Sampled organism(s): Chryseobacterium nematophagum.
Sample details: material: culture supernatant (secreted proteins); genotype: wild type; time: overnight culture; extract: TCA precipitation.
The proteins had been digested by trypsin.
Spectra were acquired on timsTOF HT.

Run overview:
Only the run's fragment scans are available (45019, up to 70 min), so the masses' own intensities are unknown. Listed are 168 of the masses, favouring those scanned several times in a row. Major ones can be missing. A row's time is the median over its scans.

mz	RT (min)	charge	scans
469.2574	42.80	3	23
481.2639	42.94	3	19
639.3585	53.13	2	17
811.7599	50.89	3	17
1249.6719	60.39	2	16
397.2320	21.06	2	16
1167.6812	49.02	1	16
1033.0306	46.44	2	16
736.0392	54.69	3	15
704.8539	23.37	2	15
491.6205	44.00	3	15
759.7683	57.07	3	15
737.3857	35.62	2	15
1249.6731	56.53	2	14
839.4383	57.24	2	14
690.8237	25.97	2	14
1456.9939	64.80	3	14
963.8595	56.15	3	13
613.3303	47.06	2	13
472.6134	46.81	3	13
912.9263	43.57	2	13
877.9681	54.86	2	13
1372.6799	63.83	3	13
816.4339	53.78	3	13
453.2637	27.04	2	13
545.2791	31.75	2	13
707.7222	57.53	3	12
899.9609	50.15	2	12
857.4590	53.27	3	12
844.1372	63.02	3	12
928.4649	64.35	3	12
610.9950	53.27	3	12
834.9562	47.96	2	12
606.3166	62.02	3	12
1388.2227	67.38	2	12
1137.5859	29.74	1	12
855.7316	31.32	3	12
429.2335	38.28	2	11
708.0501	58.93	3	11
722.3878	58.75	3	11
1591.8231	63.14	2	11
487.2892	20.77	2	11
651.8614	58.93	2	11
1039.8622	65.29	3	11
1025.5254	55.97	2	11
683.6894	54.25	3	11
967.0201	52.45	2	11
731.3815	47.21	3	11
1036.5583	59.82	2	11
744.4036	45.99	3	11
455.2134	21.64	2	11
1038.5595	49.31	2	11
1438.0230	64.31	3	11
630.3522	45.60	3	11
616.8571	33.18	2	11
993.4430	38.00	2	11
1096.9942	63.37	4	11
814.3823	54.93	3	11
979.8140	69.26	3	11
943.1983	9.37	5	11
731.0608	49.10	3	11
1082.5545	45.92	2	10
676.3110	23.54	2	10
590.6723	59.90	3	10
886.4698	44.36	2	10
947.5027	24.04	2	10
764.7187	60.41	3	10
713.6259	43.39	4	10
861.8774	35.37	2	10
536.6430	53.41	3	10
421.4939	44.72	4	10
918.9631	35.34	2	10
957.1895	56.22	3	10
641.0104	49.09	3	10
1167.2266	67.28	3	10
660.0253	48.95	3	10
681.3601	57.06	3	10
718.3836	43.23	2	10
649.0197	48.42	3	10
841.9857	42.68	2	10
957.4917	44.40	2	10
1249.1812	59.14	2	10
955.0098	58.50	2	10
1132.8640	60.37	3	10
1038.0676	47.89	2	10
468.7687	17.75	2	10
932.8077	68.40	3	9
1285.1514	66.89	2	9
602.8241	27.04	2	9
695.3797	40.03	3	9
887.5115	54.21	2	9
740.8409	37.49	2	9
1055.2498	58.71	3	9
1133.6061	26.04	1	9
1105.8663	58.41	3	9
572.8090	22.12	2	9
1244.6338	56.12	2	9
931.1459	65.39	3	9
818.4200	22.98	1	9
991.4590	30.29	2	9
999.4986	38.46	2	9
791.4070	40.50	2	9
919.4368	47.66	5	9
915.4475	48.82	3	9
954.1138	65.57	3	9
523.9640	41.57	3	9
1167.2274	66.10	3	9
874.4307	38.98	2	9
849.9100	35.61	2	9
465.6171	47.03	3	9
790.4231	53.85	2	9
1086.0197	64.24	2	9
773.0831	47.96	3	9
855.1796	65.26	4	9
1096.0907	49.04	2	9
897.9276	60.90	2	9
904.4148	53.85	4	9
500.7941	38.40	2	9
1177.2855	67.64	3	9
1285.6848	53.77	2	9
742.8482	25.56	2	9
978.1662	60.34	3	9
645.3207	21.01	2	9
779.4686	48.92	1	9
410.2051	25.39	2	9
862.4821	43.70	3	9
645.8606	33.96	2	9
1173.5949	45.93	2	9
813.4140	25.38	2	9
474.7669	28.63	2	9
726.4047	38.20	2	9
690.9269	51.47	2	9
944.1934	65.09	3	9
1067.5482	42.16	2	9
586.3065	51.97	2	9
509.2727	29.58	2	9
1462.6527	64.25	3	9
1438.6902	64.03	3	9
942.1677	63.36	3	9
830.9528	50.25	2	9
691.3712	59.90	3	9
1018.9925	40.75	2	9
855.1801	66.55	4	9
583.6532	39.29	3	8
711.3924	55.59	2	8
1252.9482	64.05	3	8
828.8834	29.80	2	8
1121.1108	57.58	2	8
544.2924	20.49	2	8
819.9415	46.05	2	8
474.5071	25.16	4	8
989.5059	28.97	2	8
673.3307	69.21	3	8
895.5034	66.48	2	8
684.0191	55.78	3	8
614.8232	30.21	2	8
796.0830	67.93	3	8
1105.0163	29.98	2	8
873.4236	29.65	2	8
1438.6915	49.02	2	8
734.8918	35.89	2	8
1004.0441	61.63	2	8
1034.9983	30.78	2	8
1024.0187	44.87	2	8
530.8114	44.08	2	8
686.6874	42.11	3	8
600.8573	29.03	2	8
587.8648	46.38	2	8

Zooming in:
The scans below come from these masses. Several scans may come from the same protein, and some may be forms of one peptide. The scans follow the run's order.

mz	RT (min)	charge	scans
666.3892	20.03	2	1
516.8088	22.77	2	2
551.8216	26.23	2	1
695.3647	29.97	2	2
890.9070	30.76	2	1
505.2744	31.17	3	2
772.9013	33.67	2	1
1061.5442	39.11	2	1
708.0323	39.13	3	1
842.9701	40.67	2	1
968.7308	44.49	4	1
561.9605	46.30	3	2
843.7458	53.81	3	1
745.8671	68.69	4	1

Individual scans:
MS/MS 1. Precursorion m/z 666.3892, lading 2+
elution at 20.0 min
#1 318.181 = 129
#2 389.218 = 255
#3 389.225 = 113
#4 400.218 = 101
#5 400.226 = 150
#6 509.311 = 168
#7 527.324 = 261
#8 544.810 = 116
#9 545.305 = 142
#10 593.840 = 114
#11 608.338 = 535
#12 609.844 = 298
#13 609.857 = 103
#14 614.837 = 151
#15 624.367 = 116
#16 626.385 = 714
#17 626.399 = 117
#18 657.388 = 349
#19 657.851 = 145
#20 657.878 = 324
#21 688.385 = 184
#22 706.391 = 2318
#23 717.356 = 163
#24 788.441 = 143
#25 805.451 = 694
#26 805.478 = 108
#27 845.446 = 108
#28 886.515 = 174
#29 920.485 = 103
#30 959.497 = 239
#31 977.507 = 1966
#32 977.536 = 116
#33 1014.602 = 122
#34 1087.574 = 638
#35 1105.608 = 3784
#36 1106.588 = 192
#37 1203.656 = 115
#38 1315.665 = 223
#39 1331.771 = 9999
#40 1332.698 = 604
Best match: LIKGDVPYKGNK (99%)
Source protein: T9SS C-terminal target domain-containing protein (D1632_11810, A0A3M7L6U2)
Fragment ions: prec (1331.771); y10 (1105.608); y6 (706.391); y9 (977.507); b6 (626.385); y7 (805.451); y10-H2O (1087.574); prec-H2O++ (657.388); prec-NH3++ (657.878); y11++ (609.844); b5 (527.324); internal PYK (389.218); y9-H2O (959.497); b8 (886.515); b5-H2O (509.311); y7-NH3 (788.441); y3 (318.181); b9 (1014.602); y8 (920.485); internal KGDV (400.218)

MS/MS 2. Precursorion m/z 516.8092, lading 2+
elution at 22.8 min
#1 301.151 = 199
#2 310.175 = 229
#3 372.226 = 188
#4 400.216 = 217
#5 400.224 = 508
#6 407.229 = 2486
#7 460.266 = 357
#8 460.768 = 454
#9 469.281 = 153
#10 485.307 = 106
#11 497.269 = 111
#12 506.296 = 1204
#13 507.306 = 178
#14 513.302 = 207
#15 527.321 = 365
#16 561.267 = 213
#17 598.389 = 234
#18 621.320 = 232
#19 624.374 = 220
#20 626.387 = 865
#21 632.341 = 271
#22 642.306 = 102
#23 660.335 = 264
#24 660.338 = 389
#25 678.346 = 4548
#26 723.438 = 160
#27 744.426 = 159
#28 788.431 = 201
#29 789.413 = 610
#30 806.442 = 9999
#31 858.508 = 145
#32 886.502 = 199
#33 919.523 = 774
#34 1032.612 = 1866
Relative to scan 1, the neutral mass is about 299.16 Da lighter. Recurring here: scan 1's b5, b6 and b8. Moved by the same mass: that scan's y6 to 407.229 (y3 here), y7 to 506.296 (y4 here), y8 to 621.320 (y5 here), y9 to 678.346 (y6 here), y10 to 806.442 (y7 here).
Best match: LIKGDVPYK (99%)
Source protein: T9SS C-terminal target domain-containing protein (D1632_11810, A0A3M7L6U2)
Fragment ions: y7 (806.442); y6 (678.346); y3 (407.229); prec (1032.612); y4 (506.296); b6 (626.387); y8 (919.523); y7-NH3 (789.413); b5 (527.321); y8++ (460.266); y6-H2O (660.335); a6 (598.389); y5 (621.320); y2 (310.175); internal KGDV (400.216); y7-H2O (788.431); internal KGD (301.151); b8 (886.502); b7 (723.438); a8 (858.508)

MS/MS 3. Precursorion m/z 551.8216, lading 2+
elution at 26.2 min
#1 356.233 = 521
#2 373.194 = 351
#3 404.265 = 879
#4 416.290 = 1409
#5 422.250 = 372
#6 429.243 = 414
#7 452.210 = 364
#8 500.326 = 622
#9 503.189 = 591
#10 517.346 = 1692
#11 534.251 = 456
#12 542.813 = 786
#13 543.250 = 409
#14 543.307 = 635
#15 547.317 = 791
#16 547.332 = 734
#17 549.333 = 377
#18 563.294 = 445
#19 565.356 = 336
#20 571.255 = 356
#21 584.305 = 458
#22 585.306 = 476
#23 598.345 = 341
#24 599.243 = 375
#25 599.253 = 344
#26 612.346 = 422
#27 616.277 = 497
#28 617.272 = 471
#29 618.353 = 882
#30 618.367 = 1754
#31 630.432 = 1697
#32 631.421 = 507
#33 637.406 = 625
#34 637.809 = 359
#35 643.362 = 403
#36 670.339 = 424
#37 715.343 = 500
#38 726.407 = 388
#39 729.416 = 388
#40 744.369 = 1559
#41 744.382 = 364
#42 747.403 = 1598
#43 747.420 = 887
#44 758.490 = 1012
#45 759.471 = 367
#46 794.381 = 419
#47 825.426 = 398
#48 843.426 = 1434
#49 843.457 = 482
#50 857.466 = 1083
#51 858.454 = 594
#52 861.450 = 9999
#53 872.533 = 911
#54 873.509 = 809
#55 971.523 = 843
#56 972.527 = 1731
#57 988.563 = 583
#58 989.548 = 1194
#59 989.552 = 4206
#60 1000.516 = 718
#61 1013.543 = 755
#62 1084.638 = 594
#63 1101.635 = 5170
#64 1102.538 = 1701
Best match: LKNEAMGLVK (99%)
Source protein: Uncharacterized protein (D1632_14100, A0A3M7L7J8)
Fragment ions: y8 (861.450); y6 (618.367); y9-NH3 (972.527); y7 (747.403); b7 (744.369); y8-H2O (843.426); y4 (416.290); y9 (989.548); b8 (857.466); y9-H2O (971.523); prec-H2O++ (542.813); y5 (547.332); prec-NH3++ (543.307); b3 (356.233); internal AMGL (373.194)
Another precursor seems to contribute: IDNQIITRK/2 at m/z 550.82, with y3 (404.265); y4 (517.346); b5 (584.305); y5 (630.432); y6 (758.490); y7 (872.533)

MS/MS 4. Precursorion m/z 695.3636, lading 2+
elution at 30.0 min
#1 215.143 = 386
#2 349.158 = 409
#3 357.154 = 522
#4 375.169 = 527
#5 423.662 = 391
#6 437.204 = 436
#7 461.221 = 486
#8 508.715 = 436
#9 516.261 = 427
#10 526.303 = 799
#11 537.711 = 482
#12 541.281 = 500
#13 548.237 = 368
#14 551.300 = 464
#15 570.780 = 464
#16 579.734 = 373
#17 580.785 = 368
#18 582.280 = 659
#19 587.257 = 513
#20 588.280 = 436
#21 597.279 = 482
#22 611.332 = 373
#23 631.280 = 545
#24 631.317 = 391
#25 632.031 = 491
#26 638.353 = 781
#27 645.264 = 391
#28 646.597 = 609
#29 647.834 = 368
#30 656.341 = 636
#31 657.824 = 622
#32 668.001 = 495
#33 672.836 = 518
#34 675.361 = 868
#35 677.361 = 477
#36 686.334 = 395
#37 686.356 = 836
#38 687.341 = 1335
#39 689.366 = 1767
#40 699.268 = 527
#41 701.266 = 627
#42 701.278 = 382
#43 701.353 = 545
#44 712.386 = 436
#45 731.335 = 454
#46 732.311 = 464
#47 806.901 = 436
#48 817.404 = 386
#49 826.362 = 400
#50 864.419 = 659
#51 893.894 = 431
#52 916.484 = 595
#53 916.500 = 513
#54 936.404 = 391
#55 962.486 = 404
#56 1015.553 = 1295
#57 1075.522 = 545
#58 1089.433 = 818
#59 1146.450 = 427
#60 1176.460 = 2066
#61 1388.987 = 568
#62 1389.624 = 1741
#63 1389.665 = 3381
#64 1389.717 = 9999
Best match: DKMVNIYPNPAK (99%)
Source protein: T9SS C-terminal target domain-containing protein (D1632_11810, A0A3M7L6U2)
Fragment ions: prec (1389.717); y6 (689.366); y9 (1015.553); prec-H2O++ (686.356); y5 (526.303); b7 (864.419); y8 (916.484); b6 (701.353); b9 (1075.522); b3 (375.169); b3-H2O (357.154); b5 (588.280)

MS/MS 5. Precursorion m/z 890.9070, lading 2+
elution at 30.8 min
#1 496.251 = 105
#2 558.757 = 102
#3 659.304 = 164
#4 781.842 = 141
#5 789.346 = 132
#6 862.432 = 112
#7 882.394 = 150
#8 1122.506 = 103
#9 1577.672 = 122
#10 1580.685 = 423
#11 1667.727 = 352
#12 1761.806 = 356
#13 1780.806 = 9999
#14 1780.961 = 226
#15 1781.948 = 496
Best match: ISFTSEADRDYYEGK (90%)
Source protein: Stress-response A/B barrel domain-containing protein (D1632_17055, A0A3M7L738)
Fragment ions: prec (1780.806); y13 (1580.685); y14 (1667.727); y5 (659.304); prec-NH3++ (882.394); y13-H2O++ (781.842); b13++ (789.346); b13 (1577.672); b10 (1122.506); y9++ (558.757)

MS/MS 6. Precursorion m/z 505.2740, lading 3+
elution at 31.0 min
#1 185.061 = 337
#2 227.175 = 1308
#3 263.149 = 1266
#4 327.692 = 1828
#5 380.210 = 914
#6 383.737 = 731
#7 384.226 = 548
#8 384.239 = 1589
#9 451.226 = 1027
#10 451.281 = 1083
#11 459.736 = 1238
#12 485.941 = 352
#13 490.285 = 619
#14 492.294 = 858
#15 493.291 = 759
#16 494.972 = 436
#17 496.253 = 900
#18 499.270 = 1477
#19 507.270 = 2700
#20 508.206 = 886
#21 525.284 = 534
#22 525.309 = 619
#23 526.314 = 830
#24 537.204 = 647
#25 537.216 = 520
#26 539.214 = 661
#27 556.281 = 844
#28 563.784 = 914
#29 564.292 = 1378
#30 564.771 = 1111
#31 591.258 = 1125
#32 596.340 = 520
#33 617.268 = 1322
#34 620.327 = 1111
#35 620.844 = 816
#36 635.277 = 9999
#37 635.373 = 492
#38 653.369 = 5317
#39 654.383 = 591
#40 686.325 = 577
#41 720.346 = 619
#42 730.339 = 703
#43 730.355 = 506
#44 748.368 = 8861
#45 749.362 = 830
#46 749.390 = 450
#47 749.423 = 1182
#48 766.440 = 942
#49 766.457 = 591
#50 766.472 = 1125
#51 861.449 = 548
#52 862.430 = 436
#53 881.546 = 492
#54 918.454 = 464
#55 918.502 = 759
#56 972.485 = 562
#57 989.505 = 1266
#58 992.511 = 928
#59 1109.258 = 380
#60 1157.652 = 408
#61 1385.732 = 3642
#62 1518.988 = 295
Best match: none found

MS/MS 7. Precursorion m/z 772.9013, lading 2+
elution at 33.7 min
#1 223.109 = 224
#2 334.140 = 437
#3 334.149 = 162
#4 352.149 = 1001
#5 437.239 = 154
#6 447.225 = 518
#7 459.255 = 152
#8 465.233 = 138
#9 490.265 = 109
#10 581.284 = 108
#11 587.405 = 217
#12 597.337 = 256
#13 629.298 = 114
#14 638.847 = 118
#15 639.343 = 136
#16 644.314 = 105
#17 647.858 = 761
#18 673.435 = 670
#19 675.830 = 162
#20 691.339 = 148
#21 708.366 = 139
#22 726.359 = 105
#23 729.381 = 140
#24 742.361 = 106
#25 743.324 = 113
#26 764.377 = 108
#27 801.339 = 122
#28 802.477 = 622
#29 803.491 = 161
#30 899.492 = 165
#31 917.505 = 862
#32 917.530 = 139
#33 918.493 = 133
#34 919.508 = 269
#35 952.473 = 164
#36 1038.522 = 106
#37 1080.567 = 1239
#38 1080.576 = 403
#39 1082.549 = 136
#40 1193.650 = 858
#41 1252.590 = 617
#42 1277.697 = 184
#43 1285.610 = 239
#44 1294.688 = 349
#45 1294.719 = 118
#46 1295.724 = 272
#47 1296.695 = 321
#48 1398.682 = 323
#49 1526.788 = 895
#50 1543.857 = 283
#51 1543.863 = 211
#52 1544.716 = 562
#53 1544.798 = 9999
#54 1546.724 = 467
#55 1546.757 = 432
Best match: SYTIYDESGRLIK (99%)
Source protein: T9SS C-terminal target domain-containing protein (D1632_11810, A0A3M7L6U2)
Fragment ions: prec (1544.798); y9 (1080.567); b3 (352.149); y8 (917.505); y10 (1193.650); y11++ (647.858); y6 (673.435); y7 (802.477); b4-H2O (447.225); b3-H2O (334.140); y11 (1294.688); b12 (1398.682); y10++ (597.337); b11 (1285.610); a2 (223.109); y8-H2O (899.492); a4 (437.239); y8++ (459.255); b12-NH3++ (691.339); y12++ (729.381); b4 (465.233); y11-NH3++ (639.343); y11-H2O++ (638.847); b6 (743.324); prec-NH3++ (764.377)

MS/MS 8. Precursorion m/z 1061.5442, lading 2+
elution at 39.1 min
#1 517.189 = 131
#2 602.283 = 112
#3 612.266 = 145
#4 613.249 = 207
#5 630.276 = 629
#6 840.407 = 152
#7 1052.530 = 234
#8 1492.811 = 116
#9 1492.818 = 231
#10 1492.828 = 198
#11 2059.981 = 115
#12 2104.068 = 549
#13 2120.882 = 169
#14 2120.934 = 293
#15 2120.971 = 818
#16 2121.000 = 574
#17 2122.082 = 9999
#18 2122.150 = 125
Best match: EGESNIPISPTQINLASSHK (60%)
Source protein: Peptidase C1A papain C-terminal domain-containing protein (D1632_06025, A0A3M7LAY4), if the peptide is right
Fragment ions: prec (2122.082); b6 (630.276); prec-H2O++ (1052.530); b6-NH3 (613.249); b8 (840.407); b6-H2O (612.266); b5 (517.189); y14 (1492.811)

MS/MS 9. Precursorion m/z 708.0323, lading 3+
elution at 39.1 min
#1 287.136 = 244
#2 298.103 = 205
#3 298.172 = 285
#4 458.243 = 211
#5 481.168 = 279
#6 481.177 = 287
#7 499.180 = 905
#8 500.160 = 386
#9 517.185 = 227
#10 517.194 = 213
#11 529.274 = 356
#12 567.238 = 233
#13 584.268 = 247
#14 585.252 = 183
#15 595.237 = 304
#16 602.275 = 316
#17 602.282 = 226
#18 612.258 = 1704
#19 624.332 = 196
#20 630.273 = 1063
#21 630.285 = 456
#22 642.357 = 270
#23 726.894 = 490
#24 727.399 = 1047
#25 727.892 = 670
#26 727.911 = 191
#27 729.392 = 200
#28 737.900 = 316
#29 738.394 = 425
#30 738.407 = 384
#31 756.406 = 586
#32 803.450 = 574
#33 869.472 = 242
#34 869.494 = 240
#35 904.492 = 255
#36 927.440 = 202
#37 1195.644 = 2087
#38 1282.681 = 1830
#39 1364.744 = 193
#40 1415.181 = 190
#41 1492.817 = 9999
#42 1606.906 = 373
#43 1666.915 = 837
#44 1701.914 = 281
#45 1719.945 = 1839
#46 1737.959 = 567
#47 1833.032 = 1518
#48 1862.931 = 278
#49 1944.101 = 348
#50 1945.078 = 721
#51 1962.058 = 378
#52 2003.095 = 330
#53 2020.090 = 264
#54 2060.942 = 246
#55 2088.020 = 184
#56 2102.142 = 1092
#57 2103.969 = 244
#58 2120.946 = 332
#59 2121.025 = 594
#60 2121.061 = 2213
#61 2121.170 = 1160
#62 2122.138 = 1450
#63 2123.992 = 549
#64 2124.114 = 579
Best match: EGESNIPISPTQINLASSHK (99%)
Source protein: Peptidase C1A papain C-terminal domain-containing protein (D1632_06025, A0A3M7LAY4)
Fragment ions: y14 (1492.817); y11 (1195.644); y16 (1719.945); y12 (1282.681); b6-H2O (612.258); b6 (630.273); b5-H2O (499.180); y7 (756.406); y15++ (803.450); y7-H2O (738.394); b5-NH3 (500.160); y14-H2O++ isotope (738.407); y5 (529.274); y14-H2O++ (737.900); y16-H2O (1701.914); y6 (642.357); y8 (869.494); b5 (517.185); a6 (602.282); y4 (458.243); b3-H2O (298.103); b9 (927.440); internal PISPTQ (624.332)

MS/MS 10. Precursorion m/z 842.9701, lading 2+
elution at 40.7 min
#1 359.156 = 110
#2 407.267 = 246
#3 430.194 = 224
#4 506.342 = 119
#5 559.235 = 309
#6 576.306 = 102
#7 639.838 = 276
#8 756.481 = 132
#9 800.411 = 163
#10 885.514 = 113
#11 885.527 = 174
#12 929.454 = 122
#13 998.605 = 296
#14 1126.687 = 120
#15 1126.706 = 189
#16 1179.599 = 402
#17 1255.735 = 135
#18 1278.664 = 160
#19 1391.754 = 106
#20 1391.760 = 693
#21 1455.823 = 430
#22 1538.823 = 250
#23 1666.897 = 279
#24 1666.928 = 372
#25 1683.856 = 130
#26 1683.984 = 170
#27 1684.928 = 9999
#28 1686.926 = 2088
Best match: TQEAEKIEHLVLFK (99%)
Source protein: Stress-response A/B barrel domain-containing protein (D1632_17055, A0A3M7L738)
Fragment ions: prec (1684.928); y12 (1455.823); b10 (1179.599); b5 (559.235); y8 (998.605); b11++ (639.838); b13 (1538.823); y3 (407.267); b4 (430.194); y9 (1126.706); b7 (800.411); b11 (1278.664); y10 (1255.735); y6 (756.481); b8 (929.454); y4 (506.342); y7 (885.514); b3 (359.156); b12 (1391.754)

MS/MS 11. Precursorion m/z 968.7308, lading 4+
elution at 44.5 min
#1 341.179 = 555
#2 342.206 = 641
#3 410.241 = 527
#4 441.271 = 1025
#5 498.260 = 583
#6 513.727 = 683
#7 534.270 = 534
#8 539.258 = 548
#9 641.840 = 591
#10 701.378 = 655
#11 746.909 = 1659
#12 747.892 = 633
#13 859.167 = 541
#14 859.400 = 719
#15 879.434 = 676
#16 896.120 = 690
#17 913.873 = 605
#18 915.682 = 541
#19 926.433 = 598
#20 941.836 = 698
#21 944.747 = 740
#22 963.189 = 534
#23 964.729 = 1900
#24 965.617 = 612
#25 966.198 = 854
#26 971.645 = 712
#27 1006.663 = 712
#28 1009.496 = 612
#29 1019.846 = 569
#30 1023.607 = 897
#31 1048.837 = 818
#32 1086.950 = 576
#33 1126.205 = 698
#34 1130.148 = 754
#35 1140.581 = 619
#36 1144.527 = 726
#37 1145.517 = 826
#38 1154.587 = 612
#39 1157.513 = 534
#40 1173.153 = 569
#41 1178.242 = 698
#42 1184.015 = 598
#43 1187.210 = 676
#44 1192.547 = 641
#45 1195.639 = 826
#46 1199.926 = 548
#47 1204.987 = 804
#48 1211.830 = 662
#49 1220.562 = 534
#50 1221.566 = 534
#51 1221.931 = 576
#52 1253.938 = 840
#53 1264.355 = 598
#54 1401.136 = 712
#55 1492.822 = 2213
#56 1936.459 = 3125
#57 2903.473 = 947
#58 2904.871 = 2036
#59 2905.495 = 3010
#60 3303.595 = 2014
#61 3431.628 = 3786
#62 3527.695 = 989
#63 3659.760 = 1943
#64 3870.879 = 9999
Best match: LVEVGAC(cam)SIEEM(ox)PYREGESNIPISPTQINLASSHK (60%)
Source protein: Peptidase C1A papain C-terminal domain-containing protein (D1632_06025, A0A3M7LAY4), if the peptide is right
Fragment ions: y31 (3431.628); prec++ (1936.459); y14 (1492.822); y29 (3303.595); y33 (3659.760); y14++ (746.909); b4 (441.271); y11 (1195.639); y31+++ (1144.527); b3 (342.206); y12++ (641.840); y33+++ (1220.562)

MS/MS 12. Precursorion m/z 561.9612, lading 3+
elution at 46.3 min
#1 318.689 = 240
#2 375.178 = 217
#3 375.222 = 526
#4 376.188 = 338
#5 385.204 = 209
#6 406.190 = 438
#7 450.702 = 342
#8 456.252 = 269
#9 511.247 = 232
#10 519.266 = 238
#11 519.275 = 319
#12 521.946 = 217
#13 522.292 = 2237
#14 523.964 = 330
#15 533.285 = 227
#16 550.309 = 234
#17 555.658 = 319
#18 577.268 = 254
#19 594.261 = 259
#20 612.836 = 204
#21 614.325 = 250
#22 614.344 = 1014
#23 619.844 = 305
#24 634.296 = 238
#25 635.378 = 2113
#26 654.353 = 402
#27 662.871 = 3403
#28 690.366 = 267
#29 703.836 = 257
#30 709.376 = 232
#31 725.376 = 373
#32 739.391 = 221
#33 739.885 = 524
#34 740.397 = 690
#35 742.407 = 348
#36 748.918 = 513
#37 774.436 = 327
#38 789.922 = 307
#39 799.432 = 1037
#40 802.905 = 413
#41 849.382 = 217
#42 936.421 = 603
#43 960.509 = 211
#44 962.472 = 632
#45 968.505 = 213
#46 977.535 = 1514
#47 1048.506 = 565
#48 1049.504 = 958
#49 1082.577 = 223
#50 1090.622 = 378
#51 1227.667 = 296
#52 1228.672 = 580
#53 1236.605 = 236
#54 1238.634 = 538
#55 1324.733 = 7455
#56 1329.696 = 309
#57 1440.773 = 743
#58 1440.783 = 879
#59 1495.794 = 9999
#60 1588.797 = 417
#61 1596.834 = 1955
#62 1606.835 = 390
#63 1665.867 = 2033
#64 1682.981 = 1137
Best match: STGNPHIDNLIFDLK (99%)
Source protein: Uncharacterized protein (D1632_14100, A0A3M7L7J8)
Fragment ions: y13 (1495.794); y11 (1324.733); y11++ (662.871); y4 (522.292); y5 (635.378); y14 (1596.834); y8 (977.535); y10++ (614.344); b10 (1049.504); b9 (936.421); y3 (375.222); y13-NH3++ (739.885); y11-NH3++ (654.353); y9 (1090.622); internal IFD (376.188); y14-H2O++ (789.922); y10 (1227.667); b6 (594.261); b13-H2O++ (703.836); y13-H2O++ (739.391); y8-NH3 (960.509)

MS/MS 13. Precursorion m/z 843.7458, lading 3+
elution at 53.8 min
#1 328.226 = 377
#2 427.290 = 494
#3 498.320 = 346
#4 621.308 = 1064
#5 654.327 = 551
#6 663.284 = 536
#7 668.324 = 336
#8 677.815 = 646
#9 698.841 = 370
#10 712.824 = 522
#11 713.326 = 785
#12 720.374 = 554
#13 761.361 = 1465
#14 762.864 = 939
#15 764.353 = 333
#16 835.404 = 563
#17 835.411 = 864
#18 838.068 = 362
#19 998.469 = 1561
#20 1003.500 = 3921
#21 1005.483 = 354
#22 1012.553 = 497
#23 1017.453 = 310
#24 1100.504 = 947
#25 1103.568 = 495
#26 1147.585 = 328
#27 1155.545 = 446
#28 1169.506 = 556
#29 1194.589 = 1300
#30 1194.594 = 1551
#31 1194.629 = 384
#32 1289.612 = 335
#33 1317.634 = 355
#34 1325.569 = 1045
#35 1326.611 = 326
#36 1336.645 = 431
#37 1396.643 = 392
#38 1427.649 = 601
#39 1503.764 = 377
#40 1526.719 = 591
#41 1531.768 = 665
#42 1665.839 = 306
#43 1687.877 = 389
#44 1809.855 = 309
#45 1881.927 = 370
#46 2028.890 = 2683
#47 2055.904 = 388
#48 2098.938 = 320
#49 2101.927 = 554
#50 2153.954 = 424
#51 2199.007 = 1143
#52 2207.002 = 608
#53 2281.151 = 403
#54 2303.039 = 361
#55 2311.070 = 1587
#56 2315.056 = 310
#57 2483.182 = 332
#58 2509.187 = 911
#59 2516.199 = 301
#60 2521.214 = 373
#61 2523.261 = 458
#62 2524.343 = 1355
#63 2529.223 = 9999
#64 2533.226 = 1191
Best match: IKAPDWTVTYC(cam)PVYDVFNANR (90%)
Source protein: Peptidase C1A papain C-terminal domain-containing protein (D1632_06025, A0A3M7LAY4)
Fragment ions: prec (2529.223); y8 (998.469); y10 (1194.589); y18-H2O (2199.007); y5 (621.308); y18-NH3++ (1100.504); b13 (1531.768); y11++ (677.815); y7 (835.404); y6 (720.374); y17-H2O (2101.927); b9 (1012.553); a13 (1503.764); prec-NH3+++ (838.068); b11-H2O (1317.634); b11++ (668.324); b15 (1809.855)

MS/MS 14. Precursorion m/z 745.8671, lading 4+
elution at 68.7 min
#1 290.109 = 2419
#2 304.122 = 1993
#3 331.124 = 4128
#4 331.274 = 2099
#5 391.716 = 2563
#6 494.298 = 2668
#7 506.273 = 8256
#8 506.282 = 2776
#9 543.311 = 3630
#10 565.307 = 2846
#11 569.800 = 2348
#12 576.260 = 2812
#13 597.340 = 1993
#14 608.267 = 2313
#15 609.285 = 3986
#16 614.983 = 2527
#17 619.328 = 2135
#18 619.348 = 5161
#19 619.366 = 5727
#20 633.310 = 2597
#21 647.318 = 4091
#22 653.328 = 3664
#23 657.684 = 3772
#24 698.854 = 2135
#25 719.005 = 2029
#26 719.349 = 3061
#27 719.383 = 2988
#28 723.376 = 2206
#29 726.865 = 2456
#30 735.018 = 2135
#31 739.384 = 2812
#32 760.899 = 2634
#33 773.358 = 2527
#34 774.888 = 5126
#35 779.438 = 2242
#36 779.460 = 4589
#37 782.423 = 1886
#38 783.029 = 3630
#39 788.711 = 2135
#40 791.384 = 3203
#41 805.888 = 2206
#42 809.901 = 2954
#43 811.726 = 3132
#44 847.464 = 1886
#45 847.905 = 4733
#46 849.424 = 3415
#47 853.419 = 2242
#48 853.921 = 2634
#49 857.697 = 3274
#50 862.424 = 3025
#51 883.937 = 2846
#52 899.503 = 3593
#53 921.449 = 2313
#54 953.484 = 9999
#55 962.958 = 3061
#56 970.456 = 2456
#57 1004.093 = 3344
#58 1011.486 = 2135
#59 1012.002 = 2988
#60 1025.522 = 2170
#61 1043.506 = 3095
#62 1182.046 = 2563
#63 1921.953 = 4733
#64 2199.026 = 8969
Best match: GDVPYKGNKFDVDISSFSAGNYIMTVR (60%)
Source protein: T9SS C-terminal target domain-containing protein (D1632_11810, A0A3M7L6U2), if the peptide is right
Fragment ions: y8 (953.484); b21 (2199.026); y4 (506.273); y5 (619.366); b14++ (774.888); b15-NH3++ (809.901); b16-NH3++ isotope (853.921); y6++ (391.716); b18-NH3++ (970.456); b16-NH3++ (853.419); y18++ (1011.486); y6 (782.423)

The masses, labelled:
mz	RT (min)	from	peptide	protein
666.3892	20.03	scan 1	LIKGDVPYKGNK	T9SS C-terminal target domain-containing protein (A0A3M7L6U2)
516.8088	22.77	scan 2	LIKGDVPYK	T9SS C-terminal target domain-containing protein (A0A3M7L6U2)
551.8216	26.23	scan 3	LKNEAMGLVK	Uncharacterized protein (A0A3M7L7J8)
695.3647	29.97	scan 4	DKMVNIYPNPAK	T9SS C-terminal target domain-containing protein (A0A3M7L6U2)
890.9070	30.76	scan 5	ISFTSEADRDYYEGK	Stress-response A/B barrel domain-containing protein (A0A3M7L738)
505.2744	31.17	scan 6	unlabelled	-
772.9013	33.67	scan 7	SYTIYDESGRLIK	T9SS C-terminal target domain-containing protein (A0A3M7L6U2)
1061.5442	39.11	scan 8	EGESNIPISPTQINLASSHK (uncertain)	Peptidase C1A papain C-terminal domain-containing protein (A0A3M7LAY4), if the peptide is right
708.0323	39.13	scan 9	EGESNIPISPTQINLASSHK	Peptidase C1A papain C-terminal domain-containing protein (A0A3M7LAY4)
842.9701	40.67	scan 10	TQEAEKIEHLVLFK	Stress-response A/B barrel domain-containing protein (A0A3M7L738)
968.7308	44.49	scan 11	LVEVGAC(cam)SIEEM(ox)PYREGESNIPISPTQINLASSHK (uncertain)	Peptidase C1A papain C-terminal domain-containing protein (A0A3M7LAY4), if the peptide is right
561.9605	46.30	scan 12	STGNPHIDNLIFDLK	Uncharacterized protein (A0A3M7L7J8)
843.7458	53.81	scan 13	IKAPDWTVTYC(cam)PVYDVFNANR	Peptidase C1A papain C-terminal domain-containing protein (A0A3M7LAY4)
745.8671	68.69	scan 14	GDVPYKGNKFDVDISSFSAGNYIMTVR (uncertain)	T9SS C-terminal target domain-containing protein (A0A3M7L6U2), if the peptide is right

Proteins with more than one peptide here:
- Scans 1, 2, 4 and 7: 4 peptides of T9SS C-terminal target domain-containing protein (D1632_11810, A0A3M7L6U2). These scans cover residues 645-656 and 669-690 of its 721 residues. Scan 14 may belong here too.
- Scans 3 and 12: 2 peptides of Uncharacterized protein (D1632_14100, A0A3M7L7J8). These scans cover residues 3-17 and 55-64 of its 117 residues.
- Scans 5 and 10: 2 peptides of Stress-response A/B barrel domain-containing protein (D1632_17055, A0A3M7L738). These scans cover residues 42-55 and 242-256 of its 299 residues.
- Scans 9 and 13: 2 peptides of Peptidase C1A papain C-terminal domain-containing protein (D1632_06025, A0A3M7LAY4). These scans cover residues 148-167 and 206-226 of its 292 residues. Scans 8 and 11 may belong here too.